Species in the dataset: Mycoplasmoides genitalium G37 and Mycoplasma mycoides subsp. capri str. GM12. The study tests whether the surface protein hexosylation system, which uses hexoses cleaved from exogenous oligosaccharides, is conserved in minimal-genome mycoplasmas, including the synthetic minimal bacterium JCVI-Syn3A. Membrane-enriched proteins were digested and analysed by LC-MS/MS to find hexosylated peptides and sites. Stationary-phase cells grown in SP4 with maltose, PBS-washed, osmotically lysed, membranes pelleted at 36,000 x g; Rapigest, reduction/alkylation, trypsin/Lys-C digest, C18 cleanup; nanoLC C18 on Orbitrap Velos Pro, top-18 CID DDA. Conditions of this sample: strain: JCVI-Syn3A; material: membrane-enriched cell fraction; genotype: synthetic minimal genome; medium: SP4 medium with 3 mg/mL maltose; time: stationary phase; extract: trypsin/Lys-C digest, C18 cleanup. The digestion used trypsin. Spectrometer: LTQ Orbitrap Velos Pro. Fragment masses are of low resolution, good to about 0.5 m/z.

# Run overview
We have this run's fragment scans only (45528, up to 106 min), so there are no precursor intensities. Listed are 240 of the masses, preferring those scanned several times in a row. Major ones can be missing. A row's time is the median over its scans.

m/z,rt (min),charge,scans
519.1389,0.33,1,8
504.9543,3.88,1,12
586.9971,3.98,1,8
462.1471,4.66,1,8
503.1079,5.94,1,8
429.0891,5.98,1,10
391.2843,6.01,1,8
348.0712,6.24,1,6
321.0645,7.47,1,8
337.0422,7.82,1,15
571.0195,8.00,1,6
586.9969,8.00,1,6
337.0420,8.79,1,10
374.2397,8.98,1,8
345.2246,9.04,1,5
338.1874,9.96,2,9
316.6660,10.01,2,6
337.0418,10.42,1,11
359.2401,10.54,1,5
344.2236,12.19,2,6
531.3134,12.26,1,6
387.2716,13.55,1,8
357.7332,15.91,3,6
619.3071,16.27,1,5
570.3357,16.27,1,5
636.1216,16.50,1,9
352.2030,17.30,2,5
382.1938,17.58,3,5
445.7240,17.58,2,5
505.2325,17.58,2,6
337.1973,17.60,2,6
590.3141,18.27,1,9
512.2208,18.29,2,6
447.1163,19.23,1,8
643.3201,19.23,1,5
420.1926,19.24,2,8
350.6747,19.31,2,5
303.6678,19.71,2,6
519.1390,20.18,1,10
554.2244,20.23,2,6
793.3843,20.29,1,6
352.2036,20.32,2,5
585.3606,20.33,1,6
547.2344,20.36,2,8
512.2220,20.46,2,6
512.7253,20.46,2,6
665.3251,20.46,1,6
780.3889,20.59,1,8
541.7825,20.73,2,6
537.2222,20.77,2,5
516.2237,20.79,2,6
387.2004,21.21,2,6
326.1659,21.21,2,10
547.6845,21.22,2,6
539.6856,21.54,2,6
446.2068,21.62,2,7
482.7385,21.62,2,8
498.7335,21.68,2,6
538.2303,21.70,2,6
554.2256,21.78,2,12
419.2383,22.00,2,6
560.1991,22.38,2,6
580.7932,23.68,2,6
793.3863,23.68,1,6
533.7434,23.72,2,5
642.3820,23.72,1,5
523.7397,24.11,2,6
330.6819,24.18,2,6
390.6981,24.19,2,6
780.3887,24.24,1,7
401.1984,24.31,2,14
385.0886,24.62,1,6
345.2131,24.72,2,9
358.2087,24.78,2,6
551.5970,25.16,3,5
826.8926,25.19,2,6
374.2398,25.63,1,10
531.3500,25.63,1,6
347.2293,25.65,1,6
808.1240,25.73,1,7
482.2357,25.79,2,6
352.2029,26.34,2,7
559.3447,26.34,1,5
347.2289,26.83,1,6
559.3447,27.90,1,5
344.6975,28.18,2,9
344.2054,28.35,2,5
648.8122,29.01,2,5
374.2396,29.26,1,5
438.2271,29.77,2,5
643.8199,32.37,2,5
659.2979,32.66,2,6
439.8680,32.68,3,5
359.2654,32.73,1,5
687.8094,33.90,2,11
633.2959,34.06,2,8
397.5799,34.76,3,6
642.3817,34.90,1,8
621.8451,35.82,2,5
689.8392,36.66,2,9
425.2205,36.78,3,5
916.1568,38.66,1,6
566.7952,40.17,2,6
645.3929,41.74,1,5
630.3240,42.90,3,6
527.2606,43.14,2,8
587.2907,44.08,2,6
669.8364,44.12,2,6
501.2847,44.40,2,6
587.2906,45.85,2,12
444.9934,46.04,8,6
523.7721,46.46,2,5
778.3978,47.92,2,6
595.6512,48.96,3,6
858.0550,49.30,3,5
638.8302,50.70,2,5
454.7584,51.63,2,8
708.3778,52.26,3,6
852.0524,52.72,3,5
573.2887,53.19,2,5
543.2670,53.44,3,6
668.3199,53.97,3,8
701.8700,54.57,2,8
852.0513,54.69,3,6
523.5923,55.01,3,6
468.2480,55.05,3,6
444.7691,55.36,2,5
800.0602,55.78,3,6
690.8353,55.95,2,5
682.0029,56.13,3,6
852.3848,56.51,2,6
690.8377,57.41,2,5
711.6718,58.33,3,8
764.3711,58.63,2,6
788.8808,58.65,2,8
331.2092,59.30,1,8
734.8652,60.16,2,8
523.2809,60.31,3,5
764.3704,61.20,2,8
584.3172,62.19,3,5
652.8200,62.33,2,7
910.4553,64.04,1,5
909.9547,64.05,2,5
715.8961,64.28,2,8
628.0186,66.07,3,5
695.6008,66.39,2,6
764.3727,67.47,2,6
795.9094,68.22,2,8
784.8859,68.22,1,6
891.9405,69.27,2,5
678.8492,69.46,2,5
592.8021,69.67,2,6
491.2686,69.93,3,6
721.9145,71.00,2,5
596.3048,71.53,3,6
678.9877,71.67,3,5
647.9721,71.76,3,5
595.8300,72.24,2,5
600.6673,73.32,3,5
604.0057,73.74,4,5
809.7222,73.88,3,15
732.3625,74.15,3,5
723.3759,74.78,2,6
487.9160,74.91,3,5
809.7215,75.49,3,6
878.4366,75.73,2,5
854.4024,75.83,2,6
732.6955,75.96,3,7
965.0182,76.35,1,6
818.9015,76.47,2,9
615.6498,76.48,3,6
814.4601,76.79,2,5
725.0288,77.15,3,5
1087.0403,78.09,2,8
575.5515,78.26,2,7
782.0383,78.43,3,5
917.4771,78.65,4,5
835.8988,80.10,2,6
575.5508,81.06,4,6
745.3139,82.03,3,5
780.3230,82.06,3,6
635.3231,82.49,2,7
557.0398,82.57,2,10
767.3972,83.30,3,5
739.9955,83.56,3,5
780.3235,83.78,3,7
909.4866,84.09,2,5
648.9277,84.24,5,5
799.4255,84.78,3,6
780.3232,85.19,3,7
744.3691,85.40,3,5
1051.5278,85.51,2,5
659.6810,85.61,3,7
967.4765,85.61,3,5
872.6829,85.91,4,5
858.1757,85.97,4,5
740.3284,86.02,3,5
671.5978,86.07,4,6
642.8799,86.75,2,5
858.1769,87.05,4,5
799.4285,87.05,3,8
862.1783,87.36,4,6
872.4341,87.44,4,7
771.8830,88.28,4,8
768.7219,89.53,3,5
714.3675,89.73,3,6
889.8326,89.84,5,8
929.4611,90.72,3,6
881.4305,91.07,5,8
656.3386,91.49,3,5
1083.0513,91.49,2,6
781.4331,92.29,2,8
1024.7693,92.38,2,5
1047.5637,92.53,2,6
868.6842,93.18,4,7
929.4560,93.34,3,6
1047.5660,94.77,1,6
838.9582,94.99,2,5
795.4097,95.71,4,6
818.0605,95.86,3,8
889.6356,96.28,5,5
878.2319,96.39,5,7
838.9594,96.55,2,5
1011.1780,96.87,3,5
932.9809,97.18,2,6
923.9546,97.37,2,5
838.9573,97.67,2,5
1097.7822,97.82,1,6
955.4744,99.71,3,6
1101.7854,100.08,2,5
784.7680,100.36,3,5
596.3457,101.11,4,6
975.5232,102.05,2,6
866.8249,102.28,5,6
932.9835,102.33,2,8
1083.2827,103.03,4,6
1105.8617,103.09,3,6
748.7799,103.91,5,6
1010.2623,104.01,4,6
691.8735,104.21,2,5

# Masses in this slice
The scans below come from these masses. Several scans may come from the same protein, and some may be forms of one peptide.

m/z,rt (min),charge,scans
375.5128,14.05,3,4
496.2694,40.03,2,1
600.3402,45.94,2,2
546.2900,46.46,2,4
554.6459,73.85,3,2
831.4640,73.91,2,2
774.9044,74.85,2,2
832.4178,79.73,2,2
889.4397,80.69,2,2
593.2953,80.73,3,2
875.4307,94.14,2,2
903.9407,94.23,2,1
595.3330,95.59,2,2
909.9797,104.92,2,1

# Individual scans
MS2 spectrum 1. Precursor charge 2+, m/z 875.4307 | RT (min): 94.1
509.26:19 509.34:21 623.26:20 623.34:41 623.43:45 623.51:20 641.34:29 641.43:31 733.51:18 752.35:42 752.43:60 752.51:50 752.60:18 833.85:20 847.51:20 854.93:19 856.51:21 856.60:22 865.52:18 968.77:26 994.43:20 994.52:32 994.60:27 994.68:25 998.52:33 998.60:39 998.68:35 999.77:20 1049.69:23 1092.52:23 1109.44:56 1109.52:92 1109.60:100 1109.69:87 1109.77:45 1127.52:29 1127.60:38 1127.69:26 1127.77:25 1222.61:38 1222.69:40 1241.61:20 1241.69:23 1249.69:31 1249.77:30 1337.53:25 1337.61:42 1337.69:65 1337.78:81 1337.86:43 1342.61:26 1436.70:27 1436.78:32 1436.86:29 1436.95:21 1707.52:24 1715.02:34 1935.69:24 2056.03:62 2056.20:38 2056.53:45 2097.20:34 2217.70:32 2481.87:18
Putative peptide: AEIVDIDELENTFNK [secure, 99%]
What each peak is: 509.34 is y4, 623.43 is y5, 752.43 is y6, 865.52 is y7, 994.52 is y8, 1109.60 is y9, 1222.69 is y10, 1337.78 is y11, 1436.78 is y12, 641.43 is b6, 998.60 is b9, 1127.60 is b10, 1241.69 is b11, 1342.61 is b12, 847.51 is y7-18, 1092.52 is y9-17

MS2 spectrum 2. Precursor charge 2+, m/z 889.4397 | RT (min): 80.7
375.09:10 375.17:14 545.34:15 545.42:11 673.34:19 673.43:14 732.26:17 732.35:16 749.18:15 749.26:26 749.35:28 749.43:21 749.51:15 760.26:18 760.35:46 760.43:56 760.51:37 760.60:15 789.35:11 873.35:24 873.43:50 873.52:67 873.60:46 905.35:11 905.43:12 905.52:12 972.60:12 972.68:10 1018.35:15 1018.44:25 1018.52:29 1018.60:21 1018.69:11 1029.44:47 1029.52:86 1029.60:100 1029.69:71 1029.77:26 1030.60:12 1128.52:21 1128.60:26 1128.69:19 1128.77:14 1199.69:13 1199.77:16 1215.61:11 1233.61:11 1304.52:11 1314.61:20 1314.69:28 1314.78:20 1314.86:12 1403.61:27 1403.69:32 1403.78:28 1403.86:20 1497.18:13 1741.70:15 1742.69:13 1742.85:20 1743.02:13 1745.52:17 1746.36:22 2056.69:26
Putative peptide: NDAYDAVGVISQAVNNK [secure, 99%]
What each peak is: 375.17 is y3, 545.34 is y5, 673.34 is y6, 760.43 is y7, 873.52 is y8, 972.60 is y9, 1029.60 is y10, 1128.60 is y11, 1199.77 is y12, 1314.69 is y13, 749.35 is b7, 905.52 is b9, 1018.52 is b10, 1233.61 is b12, 1304.52 is b13, 1403.69 is b14, 732.26 is b7-17, 789.35 is b8-17, 1215.61 is b12-18

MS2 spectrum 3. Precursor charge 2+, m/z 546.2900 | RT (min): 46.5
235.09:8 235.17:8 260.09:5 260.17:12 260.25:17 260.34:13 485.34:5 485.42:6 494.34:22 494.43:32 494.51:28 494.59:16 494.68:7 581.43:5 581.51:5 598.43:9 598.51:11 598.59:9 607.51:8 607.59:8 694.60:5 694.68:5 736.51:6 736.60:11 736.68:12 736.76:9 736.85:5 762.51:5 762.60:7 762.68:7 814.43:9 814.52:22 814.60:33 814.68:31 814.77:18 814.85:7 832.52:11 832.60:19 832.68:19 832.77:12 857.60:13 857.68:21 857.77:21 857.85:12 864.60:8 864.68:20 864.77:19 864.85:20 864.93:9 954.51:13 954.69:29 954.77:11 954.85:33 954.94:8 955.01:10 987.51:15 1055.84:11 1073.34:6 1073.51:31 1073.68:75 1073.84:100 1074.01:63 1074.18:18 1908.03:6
Putative peptide: INQEIPSYK [favoured, 70%] / another sequence or form [outside chance, 30%]
What each peak is: 494.43 is y4, 607.51 is y5, 736.68 is y6, 864.85 is y7, 485.42 is b4, 598.51 is b5, 581.43 is b5-17

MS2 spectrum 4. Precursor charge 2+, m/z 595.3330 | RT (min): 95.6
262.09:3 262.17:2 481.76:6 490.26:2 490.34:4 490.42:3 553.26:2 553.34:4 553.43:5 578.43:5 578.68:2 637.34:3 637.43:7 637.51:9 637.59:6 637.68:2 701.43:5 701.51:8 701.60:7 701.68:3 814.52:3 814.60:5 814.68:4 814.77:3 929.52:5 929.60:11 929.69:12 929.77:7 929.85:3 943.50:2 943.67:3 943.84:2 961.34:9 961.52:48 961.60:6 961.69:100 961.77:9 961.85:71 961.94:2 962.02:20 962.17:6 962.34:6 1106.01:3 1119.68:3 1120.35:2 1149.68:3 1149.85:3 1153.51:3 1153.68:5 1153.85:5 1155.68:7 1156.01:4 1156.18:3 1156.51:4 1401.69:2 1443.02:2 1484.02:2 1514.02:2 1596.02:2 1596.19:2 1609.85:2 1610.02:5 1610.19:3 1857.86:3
Putative peptide: no confident match

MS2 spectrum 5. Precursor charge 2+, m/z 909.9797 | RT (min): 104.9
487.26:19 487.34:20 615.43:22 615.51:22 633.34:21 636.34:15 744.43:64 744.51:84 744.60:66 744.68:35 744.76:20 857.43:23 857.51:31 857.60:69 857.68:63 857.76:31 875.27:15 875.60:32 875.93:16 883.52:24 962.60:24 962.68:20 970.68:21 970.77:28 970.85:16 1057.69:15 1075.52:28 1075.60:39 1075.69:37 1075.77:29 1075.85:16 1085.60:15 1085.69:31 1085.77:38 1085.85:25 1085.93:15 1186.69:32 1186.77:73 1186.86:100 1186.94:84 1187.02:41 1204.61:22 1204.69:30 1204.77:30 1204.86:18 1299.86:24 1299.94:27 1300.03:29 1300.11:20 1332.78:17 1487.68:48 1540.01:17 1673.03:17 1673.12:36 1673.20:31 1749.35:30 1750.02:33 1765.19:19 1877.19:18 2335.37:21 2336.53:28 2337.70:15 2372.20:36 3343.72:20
Putative peptide: FDQEITDLLEQNLIK [probable, 90%]
What each peak is: 487.34 is y4, 744.51 is y6, 857.60 is y7, 970.77 is y8, 1085.77 is y9, 1186.86 is y10, 1300.03 is y11, 633.34 is b5, 962.60 is b8, 1075.60 is b9, 1204.69 is b10, 1332.78 is b11, 1673.12 is b14, 1540.01 is y13-17, 1057.69 is b9-18, 615.43 is b5-18 or y5

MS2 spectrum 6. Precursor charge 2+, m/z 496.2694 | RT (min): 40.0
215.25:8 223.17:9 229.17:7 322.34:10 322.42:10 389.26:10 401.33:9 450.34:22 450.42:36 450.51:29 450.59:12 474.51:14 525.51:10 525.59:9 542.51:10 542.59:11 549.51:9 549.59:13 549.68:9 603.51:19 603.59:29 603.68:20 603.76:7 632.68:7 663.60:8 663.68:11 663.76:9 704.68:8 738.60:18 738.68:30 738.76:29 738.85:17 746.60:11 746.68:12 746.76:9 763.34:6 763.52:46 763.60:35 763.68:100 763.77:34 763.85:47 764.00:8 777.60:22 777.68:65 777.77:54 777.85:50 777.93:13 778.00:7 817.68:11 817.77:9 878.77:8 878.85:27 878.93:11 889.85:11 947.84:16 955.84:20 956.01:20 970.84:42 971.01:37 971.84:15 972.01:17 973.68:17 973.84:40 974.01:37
Putative peptide: ITNNVQFR [probable, 90%]
What each peak is: 322.34 is y2, 450.42 is y3, 549.59 is y4, 663.68 is y5, 777.68 is y6, 878.85 is y7, 215.25 is b2, 542.59 is b5, 817.68 is b7, 525.51 is b5-17

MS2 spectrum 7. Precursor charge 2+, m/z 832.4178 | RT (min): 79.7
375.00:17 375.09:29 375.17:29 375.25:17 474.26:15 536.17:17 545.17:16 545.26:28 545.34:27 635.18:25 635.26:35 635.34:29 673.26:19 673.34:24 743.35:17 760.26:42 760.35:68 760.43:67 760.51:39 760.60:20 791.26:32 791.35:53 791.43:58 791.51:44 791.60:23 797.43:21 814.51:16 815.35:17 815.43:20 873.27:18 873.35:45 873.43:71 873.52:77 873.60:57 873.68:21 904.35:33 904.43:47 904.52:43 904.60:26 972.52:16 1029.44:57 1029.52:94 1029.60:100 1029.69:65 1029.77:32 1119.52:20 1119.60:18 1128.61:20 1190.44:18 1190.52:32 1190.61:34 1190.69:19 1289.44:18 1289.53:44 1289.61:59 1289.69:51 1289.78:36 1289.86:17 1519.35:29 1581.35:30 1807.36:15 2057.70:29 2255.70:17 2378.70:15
Compared with scan 2, the neutral mass is about 114.04 Da lighter. The peaks in common include scan 2's y3, y5, y6, y7, y8, y9, y10 and y11. Moved by the same mass: scan 2's b7 to 635.26 (b6 here), b9 to 791.43 (b8 here), b10 to 904.43 (b9 here), b12 to 1119.52 (b11 here), b13 to 1190.61 (b12 here).
Putative peptide: DAYDAVGVISQAVNNK [secure, 99%]
What each peak is: 375.09 is y3, 474.26 is y4, 545.26 is y5, 673.34 is y6, 760.35 is y7, 873.52 is y8, 972.52 is y9, 1029.60 is y10, 1128.61 is y11, 536.17 is b5, 635.26 is b6, 791.43 is b8, 904.43 is b9, 1119.52 is b11, 1190.61 is b12, 1289.61 is b13, 743.35 is y7-17

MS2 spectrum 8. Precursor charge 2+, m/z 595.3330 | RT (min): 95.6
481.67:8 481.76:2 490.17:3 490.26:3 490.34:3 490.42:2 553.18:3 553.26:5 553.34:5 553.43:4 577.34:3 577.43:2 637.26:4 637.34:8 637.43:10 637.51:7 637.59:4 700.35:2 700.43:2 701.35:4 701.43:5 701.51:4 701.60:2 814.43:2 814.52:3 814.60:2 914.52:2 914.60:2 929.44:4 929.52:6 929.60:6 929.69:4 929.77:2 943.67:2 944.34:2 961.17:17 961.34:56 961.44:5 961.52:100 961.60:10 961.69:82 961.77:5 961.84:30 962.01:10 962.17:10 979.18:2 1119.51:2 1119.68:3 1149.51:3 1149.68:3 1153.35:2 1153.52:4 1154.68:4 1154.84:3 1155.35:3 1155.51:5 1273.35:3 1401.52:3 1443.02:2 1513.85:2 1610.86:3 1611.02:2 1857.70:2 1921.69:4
Putative peptide: unknown

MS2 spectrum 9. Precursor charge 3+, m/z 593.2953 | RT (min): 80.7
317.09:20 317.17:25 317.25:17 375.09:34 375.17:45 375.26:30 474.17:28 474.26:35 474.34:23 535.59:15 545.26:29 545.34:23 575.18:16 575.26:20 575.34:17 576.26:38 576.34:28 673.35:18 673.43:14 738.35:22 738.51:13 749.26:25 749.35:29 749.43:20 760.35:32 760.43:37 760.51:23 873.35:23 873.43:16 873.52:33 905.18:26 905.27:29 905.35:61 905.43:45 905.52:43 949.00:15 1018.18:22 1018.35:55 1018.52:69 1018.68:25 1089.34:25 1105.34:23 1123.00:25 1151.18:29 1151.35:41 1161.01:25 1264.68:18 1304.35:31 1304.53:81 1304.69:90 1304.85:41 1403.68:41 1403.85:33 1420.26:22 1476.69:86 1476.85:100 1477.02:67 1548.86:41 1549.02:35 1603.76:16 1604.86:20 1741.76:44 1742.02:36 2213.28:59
The same neutral mass as scan 2, in a different charge state and at about the same time. Recurring here: scan 2's b10, b13, b14, y3, y5, y6, y7 and y8.
Putative peptide: NDAYDAVGVISQAVNNK [secure, 99%]
What each peak is: 375.17 is y3, 474.26 is y4, 545.26 is y5, 673.35 is y6, 760.43 is y7, 873.52 is y8, 1548.86 is y15, 749.35 is b7, 905.35 is b9, 1018.52 is b10, 1105.34 is b11, 1304.69 is b13, 1403.68 is b14

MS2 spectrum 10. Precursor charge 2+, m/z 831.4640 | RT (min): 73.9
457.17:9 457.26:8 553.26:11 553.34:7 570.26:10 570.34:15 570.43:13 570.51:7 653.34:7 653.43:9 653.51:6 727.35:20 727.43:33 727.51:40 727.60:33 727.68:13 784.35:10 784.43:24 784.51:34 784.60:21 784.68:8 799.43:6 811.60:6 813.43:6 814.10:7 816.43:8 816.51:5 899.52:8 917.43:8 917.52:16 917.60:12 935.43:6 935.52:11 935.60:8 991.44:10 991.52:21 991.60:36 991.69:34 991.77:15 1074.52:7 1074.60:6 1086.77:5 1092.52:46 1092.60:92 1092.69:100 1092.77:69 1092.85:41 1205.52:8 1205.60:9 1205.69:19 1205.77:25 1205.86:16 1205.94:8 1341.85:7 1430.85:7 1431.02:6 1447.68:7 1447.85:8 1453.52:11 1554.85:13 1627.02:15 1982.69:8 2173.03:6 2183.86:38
Putative peptide: ITNQITYTPLATVAR [probable, 90%]
What each peak is: 727.51 is y7, 991.60 is y9, 1092.69 is y10, 1205.77 is y11, 1447.85 is y13, 457.17 is b4, 570.34 is b5, 935.52 is b8, 811.60 is y8-17, 1074.52 is y10-18, 1430.85 is y13-17, 553.26 is b5-17, 653.43 is b6-18, 816.43 is b7-18, 917.52 is b8-18

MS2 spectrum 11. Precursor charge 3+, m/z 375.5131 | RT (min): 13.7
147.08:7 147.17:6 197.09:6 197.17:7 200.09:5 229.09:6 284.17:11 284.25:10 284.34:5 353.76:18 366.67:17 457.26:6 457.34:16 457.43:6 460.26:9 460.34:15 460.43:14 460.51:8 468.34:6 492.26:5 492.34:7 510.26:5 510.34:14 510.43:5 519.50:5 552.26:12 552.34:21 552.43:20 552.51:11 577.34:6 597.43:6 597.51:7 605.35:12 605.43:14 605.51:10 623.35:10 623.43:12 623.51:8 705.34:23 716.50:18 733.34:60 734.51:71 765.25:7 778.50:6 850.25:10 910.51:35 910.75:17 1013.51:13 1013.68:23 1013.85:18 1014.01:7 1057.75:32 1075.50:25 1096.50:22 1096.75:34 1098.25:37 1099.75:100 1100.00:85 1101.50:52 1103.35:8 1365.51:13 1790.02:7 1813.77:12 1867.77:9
Putative peptide: unassigned

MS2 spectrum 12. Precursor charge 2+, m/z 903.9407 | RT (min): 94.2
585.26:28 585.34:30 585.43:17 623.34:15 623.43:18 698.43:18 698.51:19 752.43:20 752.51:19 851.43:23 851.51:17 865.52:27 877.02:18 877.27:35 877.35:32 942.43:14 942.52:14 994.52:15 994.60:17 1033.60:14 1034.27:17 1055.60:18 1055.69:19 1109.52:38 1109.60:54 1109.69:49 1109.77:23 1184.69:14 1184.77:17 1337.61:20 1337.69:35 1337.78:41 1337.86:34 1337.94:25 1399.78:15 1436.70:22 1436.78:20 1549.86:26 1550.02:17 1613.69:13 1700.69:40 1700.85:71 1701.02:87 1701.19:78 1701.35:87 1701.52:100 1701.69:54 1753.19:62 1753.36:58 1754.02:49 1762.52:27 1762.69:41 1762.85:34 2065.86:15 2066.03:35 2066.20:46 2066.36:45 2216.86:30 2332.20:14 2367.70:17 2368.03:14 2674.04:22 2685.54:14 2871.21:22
Putative peptide: [+57.0215]-AEIVDIDELENTFNK [outside chance, 35%] / another sequence or form [favoured, 65%]
What each peak is: 623.43 is y5, 752.43 is y6, 865.52 is y7, 994.60 is y8, 1109.60 is y9, 1337.78 is y11, 1436.70 is y12, 1549.86 is y13, 585.34 is b5, 698.51 is b6, 942.52 is b8, 1055.69 is b9, 1184.77 is b10, 1399.78 is b12

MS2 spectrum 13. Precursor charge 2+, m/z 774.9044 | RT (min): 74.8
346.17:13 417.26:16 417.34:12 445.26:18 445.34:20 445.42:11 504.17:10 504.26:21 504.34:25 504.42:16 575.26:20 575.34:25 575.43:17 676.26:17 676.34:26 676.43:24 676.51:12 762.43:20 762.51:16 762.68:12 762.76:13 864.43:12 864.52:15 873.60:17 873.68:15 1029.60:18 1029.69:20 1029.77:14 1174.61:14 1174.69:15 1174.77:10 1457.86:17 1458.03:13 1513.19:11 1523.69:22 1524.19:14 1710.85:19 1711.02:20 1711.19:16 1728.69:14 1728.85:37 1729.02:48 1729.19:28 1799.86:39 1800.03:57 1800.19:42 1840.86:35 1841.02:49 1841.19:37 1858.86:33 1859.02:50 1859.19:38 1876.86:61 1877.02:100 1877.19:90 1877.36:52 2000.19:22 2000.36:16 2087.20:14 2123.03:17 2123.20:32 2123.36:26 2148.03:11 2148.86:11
Putative peptide: not identified

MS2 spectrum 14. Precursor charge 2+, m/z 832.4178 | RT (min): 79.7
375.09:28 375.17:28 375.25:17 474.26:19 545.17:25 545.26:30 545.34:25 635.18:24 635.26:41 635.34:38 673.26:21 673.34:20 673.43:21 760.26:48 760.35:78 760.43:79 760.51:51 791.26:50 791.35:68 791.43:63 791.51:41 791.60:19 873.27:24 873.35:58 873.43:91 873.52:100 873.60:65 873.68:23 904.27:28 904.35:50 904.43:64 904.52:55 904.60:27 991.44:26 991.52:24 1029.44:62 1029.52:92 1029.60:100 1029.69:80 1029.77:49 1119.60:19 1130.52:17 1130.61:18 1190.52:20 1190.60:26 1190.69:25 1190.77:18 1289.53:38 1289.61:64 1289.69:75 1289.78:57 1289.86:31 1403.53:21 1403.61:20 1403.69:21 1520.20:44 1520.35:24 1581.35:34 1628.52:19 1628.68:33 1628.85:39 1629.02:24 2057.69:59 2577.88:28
Same precursor as scan 7 and at about the same time. Shared peaks include that scan's b13, y3, y4, y5, y6, y7, y8 and y10.
Putative peptide: DAYDAVGVISQAVNNK [secure, 99%]
What each peak is: 375.17 is y3, 474.26 is y4, 545.26 is y5, 673.26 is y6, 760.43 is y7, 873.52 is y8, 1029.60 is y10, 635.26 is b6, 791.35 is b8, 904.43 is b9, 991.44 is b10, 1119.60 is b11, 1190.60 is b12, 1289.69 is b13, 1403.69 is b14

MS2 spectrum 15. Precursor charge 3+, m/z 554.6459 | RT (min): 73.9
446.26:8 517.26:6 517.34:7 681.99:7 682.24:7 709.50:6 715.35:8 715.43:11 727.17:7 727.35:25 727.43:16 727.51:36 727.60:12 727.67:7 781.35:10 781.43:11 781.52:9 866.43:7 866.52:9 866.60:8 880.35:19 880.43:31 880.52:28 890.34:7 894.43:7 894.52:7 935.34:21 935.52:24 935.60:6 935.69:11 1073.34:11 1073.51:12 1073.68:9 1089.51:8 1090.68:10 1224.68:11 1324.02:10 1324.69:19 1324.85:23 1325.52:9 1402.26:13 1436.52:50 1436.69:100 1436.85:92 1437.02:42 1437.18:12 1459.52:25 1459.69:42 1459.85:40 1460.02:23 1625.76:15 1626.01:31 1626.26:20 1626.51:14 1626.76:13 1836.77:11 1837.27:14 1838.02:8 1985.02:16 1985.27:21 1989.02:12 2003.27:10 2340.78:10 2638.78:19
Putative peptide: ITNQITYTPLATVAR [uncertain, 60%] / another sequence or form [uncertain, 40%]
What each peak is: 446.26 is y4, 517.34 is y5, 727.51 is y7, 935.52 is b8, 715.43 is y13-18(2+)

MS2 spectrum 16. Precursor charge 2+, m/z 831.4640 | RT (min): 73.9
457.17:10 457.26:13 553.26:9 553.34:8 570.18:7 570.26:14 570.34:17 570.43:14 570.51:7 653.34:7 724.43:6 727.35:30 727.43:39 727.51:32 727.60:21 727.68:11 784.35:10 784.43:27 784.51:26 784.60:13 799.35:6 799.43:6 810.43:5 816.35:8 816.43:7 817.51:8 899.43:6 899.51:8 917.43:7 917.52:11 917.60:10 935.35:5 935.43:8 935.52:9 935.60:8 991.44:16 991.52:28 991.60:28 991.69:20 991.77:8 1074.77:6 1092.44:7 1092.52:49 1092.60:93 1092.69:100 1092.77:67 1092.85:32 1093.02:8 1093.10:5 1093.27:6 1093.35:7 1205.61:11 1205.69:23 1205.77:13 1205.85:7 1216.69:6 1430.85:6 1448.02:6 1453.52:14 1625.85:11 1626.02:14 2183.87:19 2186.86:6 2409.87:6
Same precursor as scan 10 and at about the same time. Recurring here: scan 10's b4, b5, b8, y7, y9, y10, y11 and y13.
Putative peptide: ITNQITYTPLATVAR [probable, 90%]
What each peak is: 727.43 is y7, 991.52 is y9, 1092.69 is y10, 1205.69 is y11, 1448.02 is y13, 724.43 is y13(2+), 457.26 is b4, 570.34 is b5, 935.52 is b8, 1216.69 is b11, 810.43 is y8-18, 1074.77 is y10-18, 1430.85 is y13-17, 553.26 is b5-17, 653.34 is b6-18, 816.35 is b7-18, 917.52 is b8-18

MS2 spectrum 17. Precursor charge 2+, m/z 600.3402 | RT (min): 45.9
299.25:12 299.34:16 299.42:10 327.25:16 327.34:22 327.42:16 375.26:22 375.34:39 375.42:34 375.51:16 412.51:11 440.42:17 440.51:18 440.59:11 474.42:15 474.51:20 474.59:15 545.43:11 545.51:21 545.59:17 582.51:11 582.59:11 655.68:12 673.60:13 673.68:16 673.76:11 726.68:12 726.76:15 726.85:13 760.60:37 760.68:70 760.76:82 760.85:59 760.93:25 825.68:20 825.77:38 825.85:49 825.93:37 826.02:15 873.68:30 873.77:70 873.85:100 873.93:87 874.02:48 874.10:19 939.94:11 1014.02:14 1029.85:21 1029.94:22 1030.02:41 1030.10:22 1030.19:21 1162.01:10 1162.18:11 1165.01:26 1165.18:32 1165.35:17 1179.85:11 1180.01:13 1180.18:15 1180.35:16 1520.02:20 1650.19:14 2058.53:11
Against scan 7, this peptide measures about 464.16 Da lighter. The peaks in common include scan 7's y3, y4, y5, y6, y7, y8 and y10. Shifted by that mass: scan 7's b8 to 327.34 (b4 here), b9 to 440.51 (b5 here), b11 to 655.68 (b7 here), b12 to 726.76 (b8 here), b13 to 825.85 (b9 here).
Putative peptide: AVGVISQAVNNK [probable, 90%]
What each peak is: 375.34 is y3, 474.51 is y4, 545.51 is y5, 673.68 is y6, 760.76 is y7, 873.85 is y8, 1030.02 is y10, 327.34 is b4, 440.51 is b5, 655.68 is b7, 726.76 is b8, 825.85 is b9, 939.94 is b10, 299.34 is a4, 412.51 is a5

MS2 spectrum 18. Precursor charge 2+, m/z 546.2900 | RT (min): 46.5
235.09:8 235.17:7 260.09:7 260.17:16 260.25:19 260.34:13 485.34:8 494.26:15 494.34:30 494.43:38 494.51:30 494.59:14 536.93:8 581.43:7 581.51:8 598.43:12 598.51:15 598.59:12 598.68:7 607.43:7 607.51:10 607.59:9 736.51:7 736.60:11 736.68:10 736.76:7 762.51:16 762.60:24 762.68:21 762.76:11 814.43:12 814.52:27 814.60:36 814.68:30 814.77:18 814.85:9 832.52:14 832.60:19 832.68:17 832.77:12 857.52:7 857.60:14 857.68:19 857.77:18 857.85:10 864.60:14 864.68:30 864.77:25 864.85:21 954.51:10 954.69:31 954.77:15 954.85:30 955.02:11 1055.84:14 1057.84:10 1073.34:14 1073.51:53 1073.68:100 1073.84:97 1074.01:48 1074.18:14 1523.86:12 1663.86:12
Putative peptide: INQEIPSYK [favoured, 70%] / another sequence or form [outside chance, 30%]
What each peak is: 494.43 is y4, 607.51 is y5, 736.60 is y6, 864.68 is y7, 485.34 is b4, 598.51 is b5, 581.51 is b5-17

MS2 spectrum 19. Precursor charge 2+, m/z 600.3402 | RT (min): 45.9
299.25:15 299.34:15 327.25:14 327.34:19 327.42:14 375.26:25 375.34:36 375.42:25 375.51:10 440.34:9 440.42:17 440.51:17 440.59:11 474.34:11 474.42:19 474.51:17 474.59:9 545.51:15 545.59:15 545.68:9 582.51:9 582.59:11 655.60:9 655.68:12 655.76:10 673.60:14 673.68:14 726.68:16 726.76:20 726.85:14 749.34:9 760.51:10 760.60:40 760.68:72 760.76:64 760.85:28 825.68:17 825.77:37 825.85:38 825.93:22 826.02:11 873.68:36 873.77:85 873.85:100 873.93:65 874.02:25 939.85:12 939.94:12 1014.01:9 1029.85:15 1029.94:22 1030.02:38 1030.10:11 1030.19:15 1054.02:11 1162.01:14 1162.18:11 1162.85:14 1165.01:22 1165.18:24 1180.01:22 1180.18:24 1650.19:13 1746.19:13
The same precursor as scan 17 and at about the same time. The peaks in common include that scan's b10, y3, y4, y5, y6, y7, y8 and y10.
Putative peptide: AVGVISQAVNNK [probable, 90%]
What each peak is: 375.34 is y3, 474.42 is y4, 545.59 is y5, 673.68 is y6, 760.68 is y7, 873.85 is y8, 1030.02 is y10, 327.34 is b4, 440.51 is b5, 655.68 is b7, 726.76 is b8, 825.85 is b9, 939.94 is b10, 1054.02 is b11, 299.34 is a4

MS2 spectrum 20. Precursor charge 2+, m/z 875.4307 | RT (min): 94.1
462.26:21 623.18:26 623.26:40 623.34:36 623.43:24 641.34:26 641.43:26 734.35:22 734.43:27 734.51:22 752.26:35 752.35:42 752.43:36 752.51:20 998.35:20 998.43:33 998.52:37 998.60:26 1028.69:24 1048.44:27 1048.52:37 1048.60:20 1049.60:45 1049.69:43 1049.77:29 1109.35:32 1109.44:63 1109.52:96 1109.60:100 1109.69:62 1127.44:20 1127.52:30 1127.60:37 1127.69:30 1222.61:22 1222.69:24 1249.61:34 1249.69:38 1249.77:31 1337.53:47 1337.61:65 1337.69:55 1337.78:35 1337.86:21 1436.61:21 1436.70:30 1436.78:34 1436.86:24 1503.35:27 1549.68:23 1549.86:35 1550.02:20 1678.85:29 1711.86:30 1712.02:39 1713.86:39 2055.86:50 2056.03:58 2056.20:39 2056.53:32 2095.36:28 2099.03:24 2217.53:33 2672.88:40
The same precursor as scan 1 and at about the same time. The peaks in common include scan 1's b9, b10, y5, y6, y9, y10, y11 and y12.
Putative peptide: AEIVDIDELENTFNK [secure, 99%]
What each peak is: 623.26 is y5, 752.35 is y6, 1109.60 is y9, 1222.69 is y10, 1337.61 is y11, 1436.78 is y12, 1549.86 is y13, 1678.85 is y14, 641.34 is b6, 998.52 is b9, 1127.60 is b10, 734.43 is y6-18

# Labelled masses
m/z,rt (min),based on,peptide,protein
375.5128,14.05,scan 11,not assigned,-
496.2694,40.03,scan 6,ITNNVQFR,pstC
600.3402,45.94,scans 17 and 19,AVGVISQAVNNK,ftsZ
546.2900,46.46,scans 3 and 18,INQEIPSYK (uncertain),"HIT domain-containing protein (A0AAE2EIU3), if the peptide is right"
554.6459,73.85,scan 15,ITNQITYTPLATVAR (uncertain),"Pyridine nucleotide-disulfide oxidoreductase family protein (A0AAE2EIE4), if the peptide is right"
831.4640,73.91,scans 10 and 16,ITNQITYTPLATVAR,Pyridine nucleotide-disulfide oxidoreductase family protein (A0AAE2EIE4)
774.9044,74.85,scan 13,not assigned,-
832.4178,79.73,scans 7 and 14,DAYDAVGVISQAVNNK,ftsZ
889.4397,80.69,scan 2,NDAYDAVGVISQAVNNK,ftsZ
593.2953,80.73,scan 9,NDAYDAVGVISQAVNNK,ftsZ
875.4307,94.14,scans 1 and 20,AEIVDIDELENTFNK,HIT domain-containing protein (A0AAE2EIU3)
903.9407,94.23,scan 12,[+57.0215]-AEIVDIDELENTFNK (only a guess),"HIT domain-containing protein (A0AAE2EIU3), if the peptide is right"
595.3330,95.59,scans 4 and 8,not assigned,-
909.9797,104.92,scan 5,FDQEITDLLEQNLIK,Pyridine nucleotide-disulfide oxidoreductase family protein (A0AAE2EIE4)

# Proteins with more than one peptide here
- Scans 2, 7, 9, 14, 17 and 19: 3 peptides of Cell division protein FtsZ (ftsZ, A0AAE2EJT1, Mycoplasma mycoides). These scans cover residues 269-285 of its 386 residues.
- Scans 5, 10 and 16: 2 peptides of Pyridine nucleotide-disulfide oxidoreductase family protein (TS59_1135, A0AAE2EIE4, Mycoplasma mycoides). These scans cover residues 187-201 and 290-304 of its 447 residues. Scan 15 may belong here too.